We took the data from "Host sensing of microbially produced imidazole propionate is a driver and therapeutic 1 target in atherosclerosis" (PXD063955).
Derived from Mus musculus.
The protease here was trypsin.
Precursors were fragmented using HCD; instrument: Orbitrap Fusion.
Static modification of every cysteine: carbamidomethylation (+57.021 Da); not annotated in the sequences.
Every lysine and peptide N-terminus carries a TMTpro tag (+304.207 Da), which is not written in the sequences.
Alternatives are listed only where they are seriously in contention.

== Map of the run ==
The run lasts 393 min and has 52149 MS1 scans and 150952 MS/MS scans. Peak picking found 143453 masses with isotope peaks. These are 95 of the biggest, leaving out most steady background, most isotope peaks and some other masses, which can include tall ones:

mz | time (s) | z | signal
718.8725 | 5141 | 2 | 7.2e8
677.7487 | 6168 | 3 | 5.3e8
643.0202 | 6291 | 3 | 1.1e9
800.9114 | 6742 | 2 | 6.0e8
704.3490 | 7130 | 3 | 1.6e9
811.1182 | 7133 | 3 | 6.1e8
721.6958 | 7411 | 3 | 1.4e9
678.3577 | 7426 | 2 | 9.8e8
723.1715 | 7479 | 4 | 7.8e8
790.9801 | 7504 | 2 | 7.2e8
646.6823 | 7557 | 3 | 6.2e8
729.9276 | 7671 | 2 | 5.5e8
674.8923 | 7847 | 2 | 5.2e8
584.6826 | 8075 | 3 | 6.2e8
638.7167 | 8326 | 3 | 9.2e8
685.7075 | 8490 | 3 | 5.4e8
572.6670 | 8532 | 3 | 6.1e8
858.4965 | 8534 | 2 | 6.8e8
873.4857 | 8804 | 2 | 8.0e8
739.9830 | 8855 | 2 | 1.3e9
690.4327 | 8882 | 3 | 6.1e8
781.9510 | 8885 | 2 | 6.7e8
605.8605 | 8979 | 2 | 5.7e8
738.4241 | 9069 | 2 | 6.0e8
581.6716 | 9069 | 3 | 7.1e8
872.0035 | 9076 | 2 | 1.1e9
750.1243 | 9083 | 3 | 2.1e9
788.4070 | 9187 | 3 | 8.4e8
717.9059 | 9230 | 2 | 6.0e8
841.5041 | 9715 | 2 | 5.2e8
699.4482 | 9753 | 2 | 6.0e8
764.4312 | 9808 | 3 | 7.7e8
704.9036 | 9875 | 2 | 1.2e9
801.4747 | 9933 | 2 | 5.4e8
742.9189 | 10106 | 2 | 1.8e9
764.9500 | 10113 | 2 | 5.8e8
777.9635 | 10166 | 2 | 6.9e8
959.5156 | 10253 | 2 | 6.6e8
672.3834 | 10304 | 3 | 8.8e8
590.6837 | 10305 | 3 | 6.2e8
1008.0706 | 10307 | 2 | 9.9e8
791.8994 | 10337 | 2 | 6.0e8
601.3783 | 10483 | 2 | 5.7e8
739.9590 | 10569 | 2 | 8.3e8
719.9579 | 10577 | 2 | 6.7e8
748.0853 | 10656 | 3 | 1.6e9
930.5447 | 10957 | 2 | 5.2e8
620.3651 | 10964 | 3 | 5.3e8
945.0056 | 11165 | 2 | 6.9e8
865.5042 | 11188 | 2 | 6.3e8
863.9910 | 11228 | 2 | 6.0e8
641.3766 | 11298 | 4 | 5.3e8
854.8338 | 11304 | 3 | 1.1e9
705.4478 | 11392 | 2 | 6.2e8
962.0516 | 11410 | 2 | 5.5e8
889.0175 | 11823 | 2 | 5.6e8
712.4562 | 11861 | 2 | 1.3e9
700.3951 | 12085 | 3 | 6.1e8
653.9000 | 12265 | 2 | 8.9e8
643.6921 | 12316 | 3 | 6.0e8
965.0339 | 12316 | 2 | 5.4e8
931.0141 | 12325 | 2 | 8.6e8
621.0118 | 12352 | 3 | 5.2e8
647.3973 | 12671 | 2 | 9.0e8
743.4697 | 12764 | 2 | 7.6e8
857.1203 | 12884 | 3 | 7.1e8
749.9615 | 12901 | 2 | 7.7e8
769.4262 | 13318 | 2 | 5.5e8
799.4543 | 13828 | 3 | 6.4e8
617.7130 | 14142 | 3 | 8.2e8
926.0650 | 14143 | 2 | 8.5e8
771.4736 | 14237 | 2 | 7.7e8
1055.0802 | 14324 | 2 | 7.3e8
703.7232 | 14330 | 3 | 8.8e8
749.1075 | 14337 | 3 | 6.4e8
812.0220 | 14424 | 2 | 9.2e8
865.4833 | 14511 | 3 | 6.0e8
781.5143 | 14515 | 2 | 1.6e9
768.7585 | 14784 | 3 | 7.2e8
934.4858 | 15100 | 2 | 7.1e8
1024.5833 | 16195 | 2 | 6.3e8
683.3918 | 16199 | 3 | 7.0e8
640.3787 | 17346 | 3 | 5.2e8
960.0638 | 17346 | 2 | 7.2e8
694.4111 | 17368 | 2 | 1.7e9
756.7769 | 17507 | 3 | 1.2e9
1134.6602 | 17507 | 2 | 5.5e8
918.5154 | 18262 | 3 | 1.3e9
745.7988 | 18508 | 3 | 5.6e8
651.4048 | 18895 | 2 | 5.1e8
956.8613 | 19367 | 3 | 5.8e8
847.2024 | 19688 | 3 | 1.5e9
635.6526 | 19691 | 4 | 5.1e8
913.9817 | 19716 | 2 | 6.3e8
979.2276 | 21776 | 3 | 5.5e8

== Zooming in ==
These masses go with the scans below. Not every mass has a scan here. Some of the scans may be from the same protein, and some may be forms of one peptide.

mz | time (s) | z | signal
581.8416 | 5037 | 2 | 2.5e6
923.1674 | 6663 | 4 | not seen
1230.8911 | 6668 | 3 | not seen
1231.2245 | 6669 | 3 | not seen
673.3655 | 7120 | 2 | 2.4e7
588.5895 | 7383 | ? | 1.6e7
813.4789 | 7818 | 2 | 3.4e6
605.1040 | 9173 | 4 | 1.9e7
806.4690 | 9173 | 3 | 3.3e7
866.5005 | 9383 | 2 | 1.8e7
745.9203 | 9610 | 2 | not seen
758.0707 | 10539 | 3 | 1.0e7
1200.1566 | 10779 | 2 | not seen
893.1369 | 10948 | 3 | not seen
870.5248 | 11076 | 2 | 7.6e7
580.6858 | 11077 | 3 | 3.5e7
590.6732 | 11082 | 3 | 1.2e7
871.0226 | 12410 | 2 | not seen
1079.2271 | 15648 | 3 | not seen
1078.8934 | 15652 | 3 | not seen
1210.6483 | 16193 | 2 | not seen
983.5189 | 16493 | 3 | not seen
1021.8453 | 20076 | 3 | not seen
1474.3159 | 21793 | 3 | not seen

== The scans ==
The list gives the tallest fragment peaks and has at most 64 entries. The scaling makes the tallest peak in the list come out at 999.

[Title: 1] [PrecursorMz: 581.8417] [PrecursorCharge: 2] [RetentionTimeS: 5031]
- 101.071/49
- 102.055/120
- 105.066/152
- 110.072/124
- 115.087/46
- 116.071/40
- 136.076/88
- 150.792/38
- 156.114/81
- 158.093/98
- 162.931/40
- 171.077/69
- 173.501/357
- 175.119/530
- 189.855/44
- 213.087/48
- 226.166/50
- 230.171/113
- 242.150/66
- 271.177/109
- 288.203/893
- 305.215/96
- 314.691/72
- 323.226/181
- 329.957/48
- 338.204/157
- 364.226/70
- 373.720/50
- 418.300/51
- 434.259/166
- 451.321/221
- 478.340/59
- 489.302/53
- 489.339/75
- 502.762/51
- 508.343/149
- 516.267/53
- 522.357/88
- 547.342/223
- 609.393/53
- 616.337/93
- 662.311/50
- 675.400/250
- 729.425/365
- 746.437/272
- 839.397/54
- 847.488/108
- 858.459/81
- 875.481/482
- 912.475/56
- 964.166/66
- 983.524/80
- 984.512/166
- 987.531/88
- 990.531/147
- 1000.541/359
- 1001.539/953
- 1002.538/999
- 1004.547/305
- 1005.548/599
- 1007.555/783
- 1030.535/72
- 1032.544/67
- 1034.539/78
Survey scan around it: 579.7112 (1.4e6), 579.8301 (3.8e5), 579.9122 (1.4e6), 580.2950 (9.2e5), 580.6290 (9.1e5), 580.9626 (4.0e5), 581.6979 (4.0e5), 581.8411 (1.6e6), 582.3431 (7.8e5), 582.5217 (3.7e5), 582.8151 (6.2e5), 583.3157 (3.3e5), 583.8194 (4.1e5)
Explained peaks: {"101.07": "imm Q", "102.06": "imm E", "158.09": "y1-17", "175.12": "y1", "271.18": "y2-17", "288.20": "y2", "305.22": "whole tag", "434.26": "b1", "547.34": "b2", "616.34": "y5", "675.40": "b3", "729.43": "y6", "746.44": "b4", "847.49": "a5", "858.46": "b5-17", "875.48": "b5"}
Candidate: ELQAEIR
Match confidence: 0.50
Lower-ranked matches: ELQAELR [0.50]
These differ only by I and L, which have the same mass.

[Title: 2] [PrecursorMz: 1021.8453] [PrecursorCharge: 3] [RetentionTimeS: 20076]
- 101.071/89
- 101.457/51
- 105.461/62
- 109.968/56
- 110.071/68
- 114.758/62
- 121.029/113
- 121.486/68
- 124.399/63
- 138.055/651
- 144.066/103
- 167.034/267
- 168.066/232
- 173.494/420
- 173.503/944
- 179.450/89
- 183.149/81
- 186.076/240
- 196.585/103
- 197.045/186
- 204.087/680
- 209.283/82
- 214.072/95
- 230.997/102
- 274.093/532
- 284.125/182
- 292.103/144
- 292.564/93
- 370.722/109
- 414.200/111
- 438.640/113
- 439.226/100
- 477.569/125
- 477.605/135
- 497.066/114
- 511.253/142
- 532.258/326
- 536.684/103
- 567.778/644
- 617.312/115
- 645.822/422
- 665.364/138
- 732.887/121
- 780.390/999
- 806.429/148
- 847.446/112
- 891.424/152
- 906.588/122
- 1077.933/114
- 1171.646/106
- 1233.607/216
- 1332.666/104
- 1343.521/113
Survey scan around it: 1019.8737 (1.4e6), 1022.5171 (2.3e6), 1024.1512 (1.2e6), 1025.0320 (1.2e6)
Explained peaks: {"101.07": "imm Q", "665.36": "b3", "780.39": "b4", "891.42": "y8", "1233.61": "b9"}
Candidate: SLCDPGEAVGLLAAQSIGEPSTQMTLN
Match confidence: 0.60
Lower-ranked matches: nothing close

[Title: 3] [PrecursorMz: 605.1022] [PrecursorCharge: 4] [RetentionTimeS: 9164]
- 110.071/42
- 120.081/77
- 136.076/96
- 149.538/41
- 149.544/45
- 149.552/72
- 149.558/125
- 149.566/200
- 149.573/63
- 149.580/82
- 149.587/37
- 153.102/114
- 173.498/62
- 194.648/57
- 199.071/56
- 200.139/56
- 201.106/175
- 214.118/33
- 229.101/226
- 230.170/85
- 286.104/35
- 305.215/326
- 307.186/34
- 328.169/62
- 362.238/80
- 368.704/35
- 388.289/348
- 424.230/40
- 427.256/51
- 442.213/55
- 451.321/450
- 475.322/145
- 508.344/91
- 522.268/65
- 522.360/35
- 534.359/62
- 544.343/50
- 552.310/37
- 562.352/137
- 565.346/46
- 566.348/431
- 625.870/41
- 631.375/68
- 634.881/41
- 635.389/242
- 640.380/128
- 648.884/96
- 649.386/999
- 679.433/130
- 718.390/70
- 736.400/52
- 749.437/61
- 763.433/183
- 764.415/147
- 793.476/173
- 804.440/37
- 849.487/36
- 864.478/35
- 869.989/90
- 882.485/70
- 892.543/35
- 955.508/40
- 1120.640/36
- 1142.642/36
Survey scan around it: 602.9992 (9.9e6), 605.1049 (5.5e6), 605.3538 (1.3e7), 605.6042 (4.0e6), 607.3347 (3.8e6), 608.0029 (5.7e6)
Explained peaks: {"201.11": "internal PM-28", "214.12": "internal VN", "229.10": "internal PM", "305.22": "whole tag", "328.17": "internal PMV", "362.24": "b1", "442.21": "internal PMVN", "451.32": "y1", "475.32": "b2", "534.36": "a3", "544.34": "b3-18", "552.31": "y7-17^2", "562.35": "b3", "566.35": "y2", "631.38": "b4-18", "640.38": "b7-18^2", "649.39": "b4", "679.43": "y3", "763.43": "b9^2", "764.42": "b5", "793.48": "y4", "869.99": "b11^2", "892.54": "y5", "1120.64": "y7"}
Candidate: GLSSDTKPMVNLDK
Match confidence: 0.99
Lower-ranked matches: nothing close

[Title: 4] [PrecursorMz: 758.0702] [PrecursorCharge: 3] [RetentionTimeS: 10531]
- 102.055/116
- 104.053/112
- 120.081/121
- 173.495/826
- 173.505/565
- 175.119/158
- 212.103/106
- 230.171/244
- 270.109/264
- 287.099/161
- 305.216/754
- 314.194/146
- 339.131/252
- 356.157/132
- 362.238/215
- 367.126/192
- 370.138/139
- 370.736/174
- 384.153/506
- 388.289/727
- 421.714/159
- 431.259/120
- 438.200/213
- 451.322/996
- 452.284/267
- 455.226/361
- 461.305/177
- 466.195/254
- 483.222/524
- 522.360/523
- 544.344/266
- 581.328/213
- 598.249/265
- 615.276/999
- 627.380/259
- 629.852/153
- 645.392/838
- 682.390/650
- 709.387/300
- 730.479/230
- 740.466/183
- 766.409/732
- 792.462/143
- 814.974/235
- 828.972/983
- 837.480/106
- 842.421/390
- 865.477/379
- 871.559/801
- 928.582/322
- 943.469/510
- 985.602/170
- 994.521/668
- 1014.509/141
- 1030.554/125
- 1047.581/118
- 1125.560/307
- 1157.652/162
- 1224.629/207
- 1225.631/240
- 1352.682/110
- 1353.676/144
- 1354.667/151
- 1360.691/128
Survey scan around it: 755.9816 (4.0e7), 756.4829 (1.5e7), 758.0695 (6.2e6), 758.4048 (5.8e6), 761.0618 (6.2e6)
Explained peaks: nothing assigned
Candidate: no reliable match

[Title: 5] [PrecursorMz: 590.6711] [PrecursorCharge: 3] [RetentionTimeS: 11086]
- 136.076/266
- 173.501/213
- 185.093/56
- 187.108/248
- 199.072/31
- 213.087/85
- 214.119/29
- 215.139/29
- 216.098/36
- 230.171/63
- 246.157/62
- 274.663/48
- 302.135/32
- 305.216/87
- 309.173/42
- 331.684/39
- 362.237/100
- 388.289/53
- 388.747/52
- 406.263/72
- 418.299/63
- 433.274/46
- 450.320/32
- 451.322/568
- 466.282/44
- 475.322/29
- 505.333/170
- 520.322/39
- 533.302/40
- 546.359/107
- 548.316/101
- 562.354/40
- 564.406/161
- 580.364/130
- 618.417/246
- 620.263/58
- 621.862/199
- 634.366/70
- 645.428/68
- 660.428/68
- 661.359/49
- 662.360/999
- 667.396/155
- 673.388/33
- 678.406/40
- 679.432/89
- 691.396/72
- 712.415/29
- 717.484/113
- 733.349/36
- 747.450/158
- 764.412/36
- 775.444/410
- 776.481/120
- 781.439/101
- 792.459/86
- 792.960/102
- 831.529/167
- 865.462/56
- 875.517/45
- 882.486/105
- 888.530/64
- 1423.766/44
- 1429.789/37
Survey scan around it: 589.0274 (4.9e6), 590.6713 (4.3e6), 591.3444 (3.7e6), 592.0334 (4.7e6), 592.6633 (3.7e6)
Explained peaks: {"215.14": "internal LT", "216.10": "internal TN", "305.22": "whole tag", "362.24": "b1", "451.32": "y1", "520.32": "a2", "548.32": "b2", "562.35": "y2-18", "580.36": "y2", "634.37": "a3", "662.36": "b3", "667.40": "y3", "747.45": "a4", "764.41": "y4-17", "775.44": "b4", "781.44": "y4", "865.46": "y5-17", "882.49": "y5", "888.53": "b5"}
Candidate: GWNILTNSEK
Match confidence: 0.99
Lower-ranked matches: nothing close
Further peaks fit a co-eluting peptide: AVDTLAYLSDGDAR, 3+, precursor 590.98. Ions: y2 246.16, b2 475.32, y6 620.26, b4 691.40, y7 733.35, b6 875.52

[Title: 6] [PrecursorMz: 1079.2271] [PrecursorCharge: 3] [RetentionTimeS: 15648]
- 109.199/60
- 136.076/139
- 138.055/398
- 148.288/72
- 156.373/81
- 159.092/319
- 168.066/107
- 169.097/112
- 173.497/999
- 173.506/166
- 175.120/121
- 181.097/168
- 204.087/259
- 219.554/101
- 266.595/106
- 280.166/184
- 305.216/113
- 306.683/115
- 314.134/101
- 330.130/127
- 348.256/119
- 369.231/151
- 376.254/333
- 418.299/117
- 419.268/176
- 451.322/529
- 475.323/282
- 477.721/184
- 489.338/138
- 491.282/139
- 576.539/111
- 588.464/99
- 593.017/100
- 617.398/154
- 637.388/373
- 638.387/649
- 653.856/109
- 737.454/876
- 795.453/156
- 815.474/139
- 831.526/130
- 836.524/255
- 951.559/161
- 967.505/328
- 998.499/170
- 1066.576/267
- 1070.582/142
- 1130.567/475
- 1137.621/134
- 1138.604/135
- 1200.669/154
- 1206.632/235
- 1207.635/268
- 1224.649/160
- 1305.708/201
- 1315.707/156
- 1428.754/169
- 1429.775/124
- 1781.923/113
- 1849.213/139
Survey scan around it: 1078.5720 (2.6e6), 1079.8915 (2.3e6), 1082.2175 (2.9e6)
Explained peaks: {"136.08": "imm Y", "305.22": "whole tag", "314.13": "internal DPT", "330.13": "internal VDD", "348.26": "a1", "376.25": "b1", "451.32": "y1", "475.32": "b2", "637.39": "y3", "638.39": "b3", "737.45": "b4", "795.45": "y5", "836.52": "b5", "951.56": "b6", "967.51": "y7", "1066.58": "b7", "1130.57": "y8", "1137.62": "b8", "1206.63": "b9-18", "1207.64": "b9-18 M+1", "1224.65": "b9", "1305.71": "b10-18"}
Candidate: AVYVVDDASVLGAQDPTVYGDSAGEK selected as M+1
Match confidence: 0.95
Lower-ranked matches: nothing close

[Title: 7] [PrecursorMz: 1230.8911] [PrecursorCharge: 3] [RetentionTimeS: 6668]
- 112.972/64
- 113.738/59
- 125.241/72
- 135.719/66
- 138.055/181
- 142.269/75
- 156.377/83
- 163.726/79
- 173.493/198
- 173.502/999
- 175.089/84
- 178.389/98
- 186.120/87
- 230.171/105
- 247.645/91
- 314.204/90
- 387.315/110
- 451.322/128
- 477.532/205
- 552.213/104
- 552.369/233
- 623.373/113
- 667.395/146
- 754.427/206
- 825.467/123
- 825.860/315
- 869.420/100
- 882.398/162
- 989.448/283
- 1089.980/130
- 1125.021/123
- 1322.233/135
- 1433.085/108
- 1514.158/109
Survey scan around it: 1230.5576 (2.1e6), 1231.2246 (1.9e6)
Explained peaks: {"451.32": "y1", "552.37": "y2", "667.40": "y3", "754.43": "y4", "825.47": "y5", "825.86": "b11^2", "882.40": "b12^2", "989.45": "b14^2"}
Candidate: EEERDEEEEGNIVDAEAEEGDADASDTK selected as M+1
Match confidence: 0.90
Lower-ranked matches: nothing close

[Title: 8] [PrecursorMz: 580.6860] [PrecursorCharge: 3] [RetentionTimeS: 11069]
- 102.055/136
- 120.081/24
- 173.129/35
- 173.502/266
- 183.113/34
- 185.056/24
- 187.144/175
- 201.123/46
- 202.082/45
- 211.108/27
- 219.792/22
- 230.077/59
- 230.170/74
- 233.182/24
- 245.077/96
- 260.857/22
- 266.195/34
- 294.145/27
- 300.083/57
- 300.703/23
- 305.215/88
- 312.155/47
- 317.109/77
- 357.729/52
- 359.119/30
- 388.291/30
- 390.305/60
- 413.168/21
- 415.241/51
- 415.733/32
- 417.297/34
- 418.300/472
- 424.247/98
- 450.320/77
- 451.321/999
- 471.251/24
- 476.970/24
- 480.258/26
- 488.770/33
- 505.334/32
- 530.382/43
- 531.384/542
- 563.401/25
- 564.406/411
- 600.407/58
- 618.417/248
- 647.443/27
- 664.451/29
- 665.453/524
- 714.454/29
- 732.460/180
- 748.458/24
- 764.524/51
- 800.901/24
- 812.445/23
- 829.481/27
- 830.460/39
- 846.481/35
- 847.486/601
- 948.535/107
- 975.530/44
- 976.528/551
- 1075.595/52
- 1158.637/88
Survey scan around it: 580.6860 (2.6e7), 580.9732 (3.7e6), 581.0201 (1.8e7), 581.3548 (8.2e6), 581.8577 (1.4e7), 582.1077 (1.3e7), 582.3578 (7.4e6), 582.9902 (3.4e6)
Explained peaks: {"102.06": "imm E", "173.13": "internal LS-28", "183.11": "internal LS-18", "201.12": "internal LS", "202.08": "internal SN", "230.08": "internal ND", "245.08": "internal DE", "305.22": "whole tag", "317.11": "internal SND", "359.12": "internal NDE", "390.31": "a1", "418.30": "b1", "451.32": "y1", "531.38": "b2", "564.41": "y2", "600.41": "b3-18", "618.42": "b3", "647.44": "y3-18", "665.45": "y3", "714.45": "b4-18", "732.46": "b4", "764.52": "y4", "829.48": "b5-18", "830.46": "b5-17", "847.49": "b5", "948.54": "a6", "976.53": "b6", "1075.60": "b7", "1158.64": "b8-18"}
Candidate: LLSNDEVTIK
Match confidence: 0.99
Lower-ranked matches: nothing close

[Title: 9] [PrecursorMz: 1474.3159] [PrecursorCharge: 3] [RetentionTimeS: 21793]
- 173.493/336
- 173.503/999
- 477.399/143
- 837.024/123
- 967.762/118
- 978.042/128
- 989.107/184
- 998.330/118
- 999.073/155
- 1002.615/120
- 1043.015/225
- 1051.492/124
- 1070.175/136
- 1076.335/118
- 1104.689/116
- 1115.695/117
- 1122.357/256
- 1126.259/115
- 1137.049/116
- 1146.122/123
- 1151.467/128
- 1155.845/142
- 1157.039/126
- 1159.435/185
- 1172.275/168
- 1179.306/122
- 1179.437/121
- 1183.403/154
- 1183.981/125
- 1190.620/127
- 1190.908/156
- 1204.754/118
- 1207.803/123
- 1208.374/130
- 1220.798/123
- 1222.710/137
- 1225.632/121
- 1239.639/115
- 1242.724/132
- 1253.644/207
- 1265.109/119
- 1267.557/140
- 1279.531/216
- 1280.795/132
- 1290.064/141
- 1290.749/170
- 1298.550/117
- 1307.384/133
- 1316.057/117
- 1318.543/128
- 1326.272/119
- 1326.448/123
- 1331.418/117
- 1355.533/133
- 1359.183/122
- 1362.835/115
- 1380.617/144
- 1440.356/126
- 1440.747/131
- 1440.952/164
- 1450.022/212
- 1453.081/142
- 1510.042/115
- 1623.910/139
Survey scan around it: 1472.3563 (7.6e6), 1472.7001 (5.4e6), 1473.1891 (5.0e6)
Explained peaks: nothing assigned
Candidate: no confident match

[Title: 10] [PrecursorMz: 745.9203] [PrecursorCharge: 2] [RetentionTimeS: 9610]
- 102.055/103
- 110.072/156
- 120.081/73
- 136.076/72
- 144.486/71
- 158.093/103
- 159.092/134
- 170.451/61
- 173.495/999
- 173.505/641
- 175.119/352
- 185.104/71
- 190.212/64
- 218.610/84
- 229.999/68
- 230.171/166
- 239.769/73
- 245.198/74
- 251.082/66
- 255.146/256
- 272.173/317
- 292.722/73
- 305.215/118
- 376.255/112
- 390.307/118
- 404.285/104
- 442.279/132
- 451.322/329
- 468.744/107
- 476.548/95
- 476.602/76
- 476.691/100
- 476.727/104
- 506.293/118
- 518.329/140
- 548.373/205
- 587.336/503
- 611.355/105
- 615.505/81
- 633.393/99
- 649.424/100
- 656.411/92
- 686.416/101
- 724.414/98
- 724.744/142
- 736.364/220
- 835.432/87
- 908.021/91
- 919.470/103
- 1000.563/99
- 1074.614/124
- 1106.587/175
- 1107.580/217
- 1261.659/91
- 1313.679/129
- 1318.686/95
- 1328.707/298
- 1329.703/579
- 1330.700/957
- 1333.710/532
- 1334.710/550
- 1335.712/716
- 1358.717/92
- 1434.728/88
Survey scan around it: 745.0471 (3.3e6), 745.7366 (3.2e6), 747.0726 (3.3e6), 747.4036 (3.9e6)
Explained peaks: {"102.06": "imm E", "158.09": "y1-17", "175.12": "y1", "255.15": "y2-17", "272.17": "y2", "305.22": "whole tag", "442.28": "y4", "656.41": "y6", "736.36": "b4", "835.43": "b5", "1000.56": "y9", "1106.59": "b8"}
Candidate: GEMNVTLGIPR
Match confidence: 0.90
Lower-ranked matches: nothing close

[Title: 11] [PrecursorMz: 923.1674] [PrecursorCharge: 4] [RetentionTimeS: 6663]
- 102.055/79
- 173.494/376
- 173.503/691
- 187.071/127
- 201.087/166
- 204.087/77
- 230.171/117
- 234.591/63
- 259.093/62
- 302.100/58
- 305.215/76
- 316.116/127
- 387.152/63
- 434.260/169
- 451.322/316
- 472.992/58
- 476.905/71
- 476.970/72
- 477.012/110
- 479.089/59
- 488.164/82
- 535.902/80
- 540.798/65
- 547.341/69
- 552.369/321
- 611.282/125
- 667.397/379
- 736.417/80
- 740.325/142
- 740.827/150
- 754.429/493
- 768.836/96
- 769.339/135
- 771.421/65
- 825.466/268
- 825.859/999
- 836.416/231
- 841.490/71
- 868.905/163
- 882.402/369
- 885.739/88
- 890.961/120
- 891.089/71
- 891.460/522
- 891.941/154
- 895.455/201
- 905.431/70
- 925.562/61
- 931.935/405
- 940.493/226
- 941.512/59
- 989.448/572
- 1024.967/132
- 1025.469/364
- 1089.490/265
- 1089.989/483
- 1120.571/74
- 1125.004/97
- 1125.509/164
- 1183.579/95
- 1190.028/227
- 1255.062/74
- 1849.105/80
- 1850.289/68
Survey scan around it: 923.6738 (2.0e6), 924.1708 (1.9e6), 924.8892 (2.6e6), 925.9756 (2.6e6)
Explained peaks: {"102.06": "imm E", "187.07": "internal EG", "201.09": "internal AE", "259.09": "internal EE", "302.10": "internal EGD", "305.22": "whole tag", "316.12": "internal EEG", "387.15": "internal DAEA", "434.26": "b1", "451.32": "y1", "552.37": "y2", "611.28": "b7^2", "667.40": "y3", "736.42": "y4-18", "740.33": "b9^2", "740.83": "b9^2 M+1", "754.43": "y4", "768.84": "b10^2", "769.34": "b10^2 M+1", "825.47": "y5", "825.86": "b11^2", "882.40": "b12^2", "931.94": "b13^2", "940.49": "y6", "989.45": "b14^2", "1024.97": "b15^2", "1089.49": "b16^2", "1089.99": "b16^2 M+1", "1125.00": "b17^2", "1125.51": "b17^2 M+1", "1183.58": "y9"}
Candidate: EEERDEEEEGNIVDAEAEEGDADASDTK
Match confidence: 0.99
Lower-ranked matches: nothing close

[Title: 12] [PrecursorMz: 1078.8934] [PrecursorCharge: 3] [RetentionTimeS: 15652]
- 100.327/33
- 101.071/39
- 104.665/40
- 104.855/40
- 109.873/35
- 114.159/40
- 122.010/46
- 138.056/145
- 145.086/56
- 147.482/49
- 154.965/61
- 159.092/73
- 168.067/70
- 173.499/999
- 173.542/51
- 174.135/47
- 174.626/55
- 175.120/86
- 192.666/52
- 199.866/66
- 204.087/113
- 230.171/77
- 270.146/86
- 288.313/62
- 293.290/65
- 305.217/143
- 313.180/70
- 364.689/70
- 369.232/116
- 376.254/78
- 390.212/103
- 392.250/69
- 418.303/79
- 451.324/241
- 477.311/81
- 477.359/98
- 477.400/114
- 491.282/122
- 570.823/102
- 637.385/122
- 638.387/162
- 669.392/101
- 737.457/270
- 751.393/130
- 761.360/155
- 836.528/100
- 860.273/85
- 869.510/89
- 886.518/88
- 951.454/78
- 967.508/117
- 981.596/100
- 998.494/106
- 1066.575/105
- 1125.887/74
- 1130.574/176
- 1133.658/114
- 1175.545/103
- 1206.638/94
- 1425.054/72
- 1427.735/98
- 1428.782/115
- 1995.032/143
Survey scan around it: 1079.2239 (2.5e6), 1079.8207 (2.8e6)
Explained peaks: {"101.07": "imm Q", "305.22": "whole tag", "376.25": "b1", "451.32": "y1", "637.39": "y3", "638.39": "b3", "737.46": "b4", "836.53": "b5", "967.51": "y7", "1066.58": "b7", "1130.57": "y8", "1206.64": "b9-18", "1427.74": "y11"}
Candidate: AVYVVDDASVLGAQDPTVYGDSAGEK
Match confidence: 0.90
Lower-ranked matches: nothing close

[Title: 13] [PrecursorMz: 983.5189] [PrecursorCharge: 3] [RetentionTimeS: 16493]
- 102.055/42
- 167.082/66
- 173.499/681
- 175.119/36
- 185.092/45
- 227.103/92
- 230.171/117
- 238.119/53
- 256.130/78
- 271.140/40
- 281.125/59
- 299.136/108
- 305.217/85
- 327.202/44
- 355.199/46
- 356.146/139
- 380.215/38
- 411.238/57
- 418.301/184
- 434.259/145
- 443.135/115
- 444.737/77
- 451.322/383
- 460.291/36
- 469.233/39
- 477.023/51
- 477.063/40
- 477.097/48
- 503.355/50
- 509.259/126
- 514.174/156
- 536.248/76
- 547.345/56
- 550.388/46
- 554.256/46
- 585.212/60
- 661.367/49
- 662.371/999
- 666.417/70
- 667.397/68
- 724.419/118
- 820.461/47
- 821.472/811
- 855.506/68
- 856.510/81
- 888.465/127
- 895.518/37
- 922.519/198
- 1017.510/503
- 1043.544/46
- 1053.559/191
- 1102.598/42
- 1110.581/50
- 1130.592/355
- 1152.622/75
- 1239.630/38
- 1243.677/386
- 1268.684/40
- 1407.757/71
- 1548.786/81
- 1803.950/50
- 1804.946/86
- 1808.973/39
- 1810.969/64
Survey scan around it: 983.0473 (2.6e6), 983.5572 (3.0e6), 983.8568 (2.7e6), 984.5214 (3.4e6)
Explained peaks: {"102.06": "imm E", "167.08": "internal PS-18", "185.09": "internal PS", "227.10": "internal PE", "238.12": "internal PSA-18", "256.13": "internal PSA", "281.13": "internal PSN-18", "299.14": "internal PSN", "305.22": "whole tag", "355.20": "internal PSAV", "356.15": "internal PEE", "411.24": "y5^2", "434.26": "b1", "451.32": "y1", "469.23": "internal PEEI", "547.35": "b2", "554.26": "internal PSNPSA", "662.37": "b3", "667.40": "y3", "724.42": "y4", "821.47": "y5", "888.47": "b5", "922.52": "y6", "1017.51": "b6", "1053.56": "y7", "1102.60": "a7", "1130.59": "b7", "1152.62": "y8", "1243.68": "b8", "1407.76": "y11"}
Candidate: ELDPEEILPSNPSAVMTPGSEK
Match confidence: 0.99
Lower-ranked matches: nothing close

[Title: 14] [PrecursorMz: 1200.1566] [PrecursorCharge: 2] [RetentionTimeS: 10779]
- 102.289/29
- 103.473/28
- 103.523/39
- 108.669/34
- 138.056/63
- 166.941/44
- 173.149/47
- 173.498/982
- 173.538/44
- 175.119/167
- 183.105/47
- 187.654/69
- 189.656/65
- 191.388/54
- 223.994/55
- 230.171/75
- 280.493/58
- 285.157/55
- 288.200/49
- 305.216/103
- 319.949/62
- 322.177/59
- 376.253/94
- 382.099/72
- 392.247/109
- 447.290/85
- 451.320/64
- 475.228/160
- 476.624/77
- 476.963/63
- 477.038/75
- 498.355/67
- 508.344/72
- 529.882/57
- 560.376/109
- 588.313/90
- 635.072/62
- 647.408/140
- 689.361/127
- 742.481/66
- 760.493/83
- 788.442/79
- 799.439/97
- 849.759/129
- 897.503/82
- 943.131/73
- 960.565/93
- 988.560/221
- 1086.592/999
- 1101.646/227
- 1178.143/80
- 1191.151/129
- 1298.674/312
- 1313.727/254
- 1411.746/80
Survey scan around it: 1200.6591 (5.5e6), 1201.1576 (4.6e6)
Explained peaks: {"305.22": "whole tag", "376.25": "b1", "447.29": "b2", "451.32": "y1", "508.34": "y2", "560.38": "b3", "647.41": "b4", "742.48": "b5-18", "760.49": "b5"}
Candidate: AALSLPETASCDEIQGK selected as M+1
Match confidence: 0.75
Lower-ranked matches: nothing close

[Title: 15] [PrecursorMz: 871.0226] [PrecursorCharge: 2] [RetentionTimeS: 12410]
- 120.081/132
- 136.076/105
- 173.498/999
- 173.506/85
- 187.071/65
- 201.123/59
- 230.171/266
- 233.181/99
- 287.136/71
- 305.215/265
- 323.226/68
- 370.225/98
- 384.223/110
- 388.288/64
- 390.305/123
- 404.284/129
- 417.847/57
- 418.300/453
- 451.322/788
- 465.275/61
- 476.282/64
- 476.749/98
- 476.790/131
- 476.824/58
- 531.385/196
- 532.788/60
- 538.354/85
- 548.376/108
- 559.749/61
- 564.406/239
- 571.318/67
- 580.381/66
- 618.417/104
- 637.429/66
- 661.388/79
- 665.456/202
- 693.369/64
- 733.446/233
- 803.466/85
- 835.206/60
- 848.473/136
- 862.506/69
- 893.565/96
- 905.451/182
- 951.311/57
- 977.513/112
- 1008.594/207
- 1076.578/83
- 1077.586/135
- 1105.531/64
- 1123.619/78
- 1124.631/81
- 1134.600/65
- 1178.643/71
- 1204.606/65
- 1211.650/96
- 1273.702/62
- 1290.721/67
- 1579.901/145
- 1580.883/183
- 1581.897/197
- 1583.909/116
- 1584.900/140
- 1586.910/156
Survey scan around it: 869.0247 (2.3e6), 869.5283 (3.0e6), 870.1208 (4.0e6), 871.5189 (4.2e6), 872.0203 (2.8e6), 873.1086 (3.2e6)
Compared with scan 8, the neutral mass is about 0.99 Da heavier. Shared peaks include scan 8's b1, b2, b3, y1, y2 and y3. Moved by the same mass: scan 8's b4 to 733.45, b5 to 848.47, b6 to 977.51, b7 to 1076.58.
Explained peaks: {"305.22": "whole tag", "390.31": "a1", "418.30": "b1", "451.32": "y1", "531.39": "b2", "564.41": "y2", "618.42": "b3", "665.46": "y3", "733.45": "b4", "848.47": "b5", "862.51": "p-17^2", "893.57": "y5", "977.51": "b6", "1008.59": "y6", "1076.58": "b7", "1123.62": "y7", "1124.63": "y7 M+1", "1290.72": "b9"}
Candidate: LLSN[+0.9840]DEVTIK
Match confidence: 0.90
Lower-ranked matches: nothing close

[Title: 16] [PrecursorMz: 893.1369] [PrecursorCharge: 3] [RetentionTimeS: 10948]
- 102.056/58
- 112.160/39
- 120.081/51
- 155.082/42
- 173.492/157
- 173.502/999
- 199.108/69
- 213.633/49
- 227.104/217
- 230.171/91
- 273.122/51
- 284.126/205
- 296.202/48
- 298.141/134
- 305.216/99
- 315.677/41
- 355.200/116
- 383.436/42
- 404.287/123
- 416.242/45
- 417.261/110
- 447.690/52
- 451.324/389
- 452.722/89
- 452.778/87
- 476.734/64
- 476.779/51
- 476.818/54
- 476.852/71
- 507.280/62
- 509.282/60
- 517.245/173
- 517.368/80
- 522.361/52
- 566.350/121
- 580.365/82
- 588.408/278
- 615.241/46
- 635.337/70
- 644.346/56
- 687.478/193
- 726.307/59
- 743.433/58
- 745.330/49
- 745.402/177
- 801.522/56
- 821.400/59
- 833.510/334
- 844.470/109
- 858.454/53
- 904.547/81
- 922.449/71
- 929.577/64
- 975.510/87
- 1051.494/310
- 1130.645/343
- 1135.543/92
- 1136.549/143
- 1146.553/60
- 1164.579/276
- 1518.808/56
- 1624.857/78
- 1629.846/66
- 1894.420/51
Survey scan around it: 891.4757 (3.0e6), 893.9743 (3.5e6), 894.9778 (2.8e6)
Explained peaks: {"102.06": "imm E", "284.13": "internal PEG", "298.14": "internal PEA", "305.22": "whole tag", "417.26": "y5^2", "451.32": "y1", "452.78": "y6^2", "507.28": "b2", "566.35": "y2", "635.34": "b3", "821.40": "b5", "833.51": "y5", "904.55": "y6", "922.45": "b6", "1051.49": "b7", "1130.65": "y8", "1164.58": "b8"}
Candidate: SDQEGTELPEGVPEAPGIDK selected as M+1
Match confidence: 0.99
Lower-ranked matches: nothing close

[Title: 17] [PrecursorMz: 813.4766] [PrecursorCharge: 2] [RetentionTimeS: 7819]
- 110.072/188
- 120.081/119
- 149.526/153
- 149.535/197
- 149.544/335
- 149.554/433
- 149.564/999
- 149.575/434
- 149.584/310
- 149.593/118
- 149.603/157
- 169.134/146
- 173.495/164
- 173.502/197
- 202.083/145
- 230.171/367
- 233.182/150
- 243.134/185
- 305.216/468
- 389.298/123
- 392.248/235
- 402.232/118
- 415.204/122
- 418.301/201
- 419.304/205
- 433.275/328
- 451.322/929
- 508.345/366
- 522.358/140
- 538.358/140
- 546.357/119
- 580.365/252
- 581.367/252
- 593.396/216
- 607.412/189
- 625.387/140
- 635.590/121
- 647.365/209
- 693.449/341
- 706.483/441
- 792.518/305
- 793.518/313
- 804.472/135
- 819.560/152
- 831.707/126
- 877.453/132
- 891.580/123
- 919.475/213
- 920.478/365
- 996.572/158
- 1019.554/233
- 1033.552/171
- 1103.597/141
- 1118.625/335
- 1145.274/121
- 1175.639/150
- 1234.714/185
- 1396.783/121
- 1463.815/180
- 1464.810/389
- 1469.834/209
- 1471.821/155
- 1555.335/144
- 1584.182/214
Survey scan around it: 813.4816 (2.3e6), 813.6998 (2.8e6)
Explained peaks: {"305.22": "whole tag", "392.25": "b1", "451.32": "y1", "508.35": "y2", "607.41": "y3", "647.37": "b4", "706.48": "y4", "804.47": "p-18^2", "819.56": "y5", "920.48": "b6", "1019.55": "b7", "1118.63": "b8", "1175.64": "b9", "1234.71": "y9"}
Candidate: SPSACLVVGK
Match confidence: 0.90
Lower-ranked matches: nothing close

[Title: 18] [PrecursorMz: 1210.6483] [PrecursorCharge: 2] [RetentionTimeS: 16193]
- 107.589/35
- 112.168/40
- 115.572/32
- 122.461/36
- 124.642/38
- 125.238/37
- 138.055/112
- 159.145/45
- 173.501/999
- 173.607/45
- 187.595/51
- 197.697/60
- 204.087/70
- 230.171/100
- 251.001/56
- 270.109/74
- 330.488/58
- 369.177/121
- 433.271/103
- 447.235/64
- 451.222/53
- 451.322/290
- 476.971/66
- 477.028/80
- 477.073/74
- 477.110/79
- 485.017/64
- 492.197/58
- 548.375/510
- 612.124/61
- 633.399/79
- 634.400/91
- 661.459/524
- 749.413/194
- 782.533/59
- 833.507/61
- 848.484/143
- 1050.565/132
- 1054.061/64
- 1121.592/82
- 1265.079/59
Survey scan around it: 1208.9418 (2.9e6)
Explained peaks: {"433.27": "b1", "451.32": "y1", "661.46": "y3", "749.41": "b4", "848.48": "b5", "1050.57": "b7", "1121.59": "b8"}
Candidate: QSTQVMAASMSAFDPLK
Match confidence: 0.90
Lower-ranked matches: nothing close

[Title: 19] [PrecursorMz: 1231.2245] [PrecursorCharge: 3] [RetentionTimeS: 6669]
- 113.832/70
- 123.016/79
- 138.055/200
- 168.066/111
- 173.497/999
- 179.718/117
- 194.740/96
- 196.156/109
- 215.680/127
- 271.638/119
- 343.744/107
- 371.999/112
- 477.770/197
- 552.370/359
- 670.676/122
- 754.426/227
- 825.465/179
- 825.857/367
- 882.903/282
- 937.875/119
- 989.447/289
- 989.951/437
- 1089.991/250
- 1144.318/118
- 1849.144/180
Explained peaks: {"552.37": "y2", "754.43": "y4", "825.47": "y5", "825.86": "b11^2", "989.45": "b14^2", "989.95": "b14^2 M+1"}
Candidate: EEERDEEEEGNIVDAEAEEGDADASDTK selected as M+2
Match confidence: 0.55
Lower-ranked matches: nothing close

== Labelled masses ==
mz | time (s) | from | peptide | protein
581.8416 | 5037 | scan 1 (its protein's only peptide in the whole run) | ELQAEIR (I or L uncertain) | Protein C19orf12 homolog (Q8WUR0) (or a close relative) (rests on one peptide)
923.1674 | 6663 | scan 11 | EEERDEEEEGNIVDAEAEEGDADASDTK | Polr1a
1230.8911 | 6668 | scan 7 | EEERDEEEEGNIVDAEAEEGDADASDTK selected as M+1 | Polr1a
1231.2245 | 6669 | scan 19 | EEERDEEEEGNIVDAEAEEGDADASDTK selected as M+2 (uncertain) | Polr1a, if the peptide is right
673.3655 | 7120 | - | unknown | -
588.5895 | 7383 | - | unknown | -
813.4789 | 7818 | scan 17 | SPSACLVVGK | Polr1a
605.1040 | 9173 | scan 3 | GLSSDTKPMVNLDK | Sarnp
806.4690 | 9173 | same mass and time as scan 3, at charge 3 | GLSSDTKPMVNLDK | Sarnp
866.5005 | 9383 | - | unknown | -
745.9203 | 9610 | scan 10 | GEMNVTLGIPR | Polr1a
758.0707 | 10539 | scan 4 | unknown | -
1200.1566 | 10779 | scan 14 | AALSLPETASCDEIQGK selected as M+1 (uncertain) | Polr1a, if the peptide is right
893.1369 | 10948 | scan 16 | SDQEGTELPEGVPEAPGIDK selected as M+1 | Polr1a
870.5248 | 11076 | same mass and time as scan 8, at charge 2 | LLSNDEVTIK | Tfg
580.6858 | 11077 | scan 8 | LLSNDEVTIK | Tfg
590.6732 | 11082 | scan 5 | GWNILTNSEK | Ndufs1
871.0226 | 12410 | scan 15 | LLSN[+0.9840]DEVTIK | Tfg
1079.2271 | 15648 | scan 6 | AVYVVDDASVLGAQDPTVYGDSAGEK selected as M+1 | Kti12
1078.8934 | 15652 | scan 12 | AVYVVDDASVLGAQDPTVYGDSAGEK | Kti12
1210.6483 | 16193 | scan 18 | QSTQVMAASMSAFDPLK | Tfg
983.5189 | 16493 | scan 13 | ELDPEEILPSNPSAVMTPGSEK | Kti12
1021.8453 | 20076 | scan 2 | SLCDPGEAVGLLAAQSIGEPSTQMTLN (uncertain) | Polr1a, if the peptide is right
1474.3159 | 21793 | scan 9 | unknown | -

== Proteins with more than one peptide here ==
- Scans 6, 12 and 13: 2 peptides of Protein KTI12 homolog (Kti12, Q9D1R2). These scans cover residues 31-56 and 171-192 of its 351 residues.
- Scans 7, 10, 11, 16 and 17: 4 peptides of DNA-directed RNA polymerase I subunit RPA1 (Polr1a, O35134). These scans cover residues 235-254, 1244-1254, 1396-1423 and 1692-1701 of its 1717 residues. Scans 2, 14 and 19 may belong here too.
- Scans 8, 15 and 18: 2 peptides of TFG protein (Tfg, Q9Z1A1). These scans cover residues 48-57 and 157-173 of its 397 residues.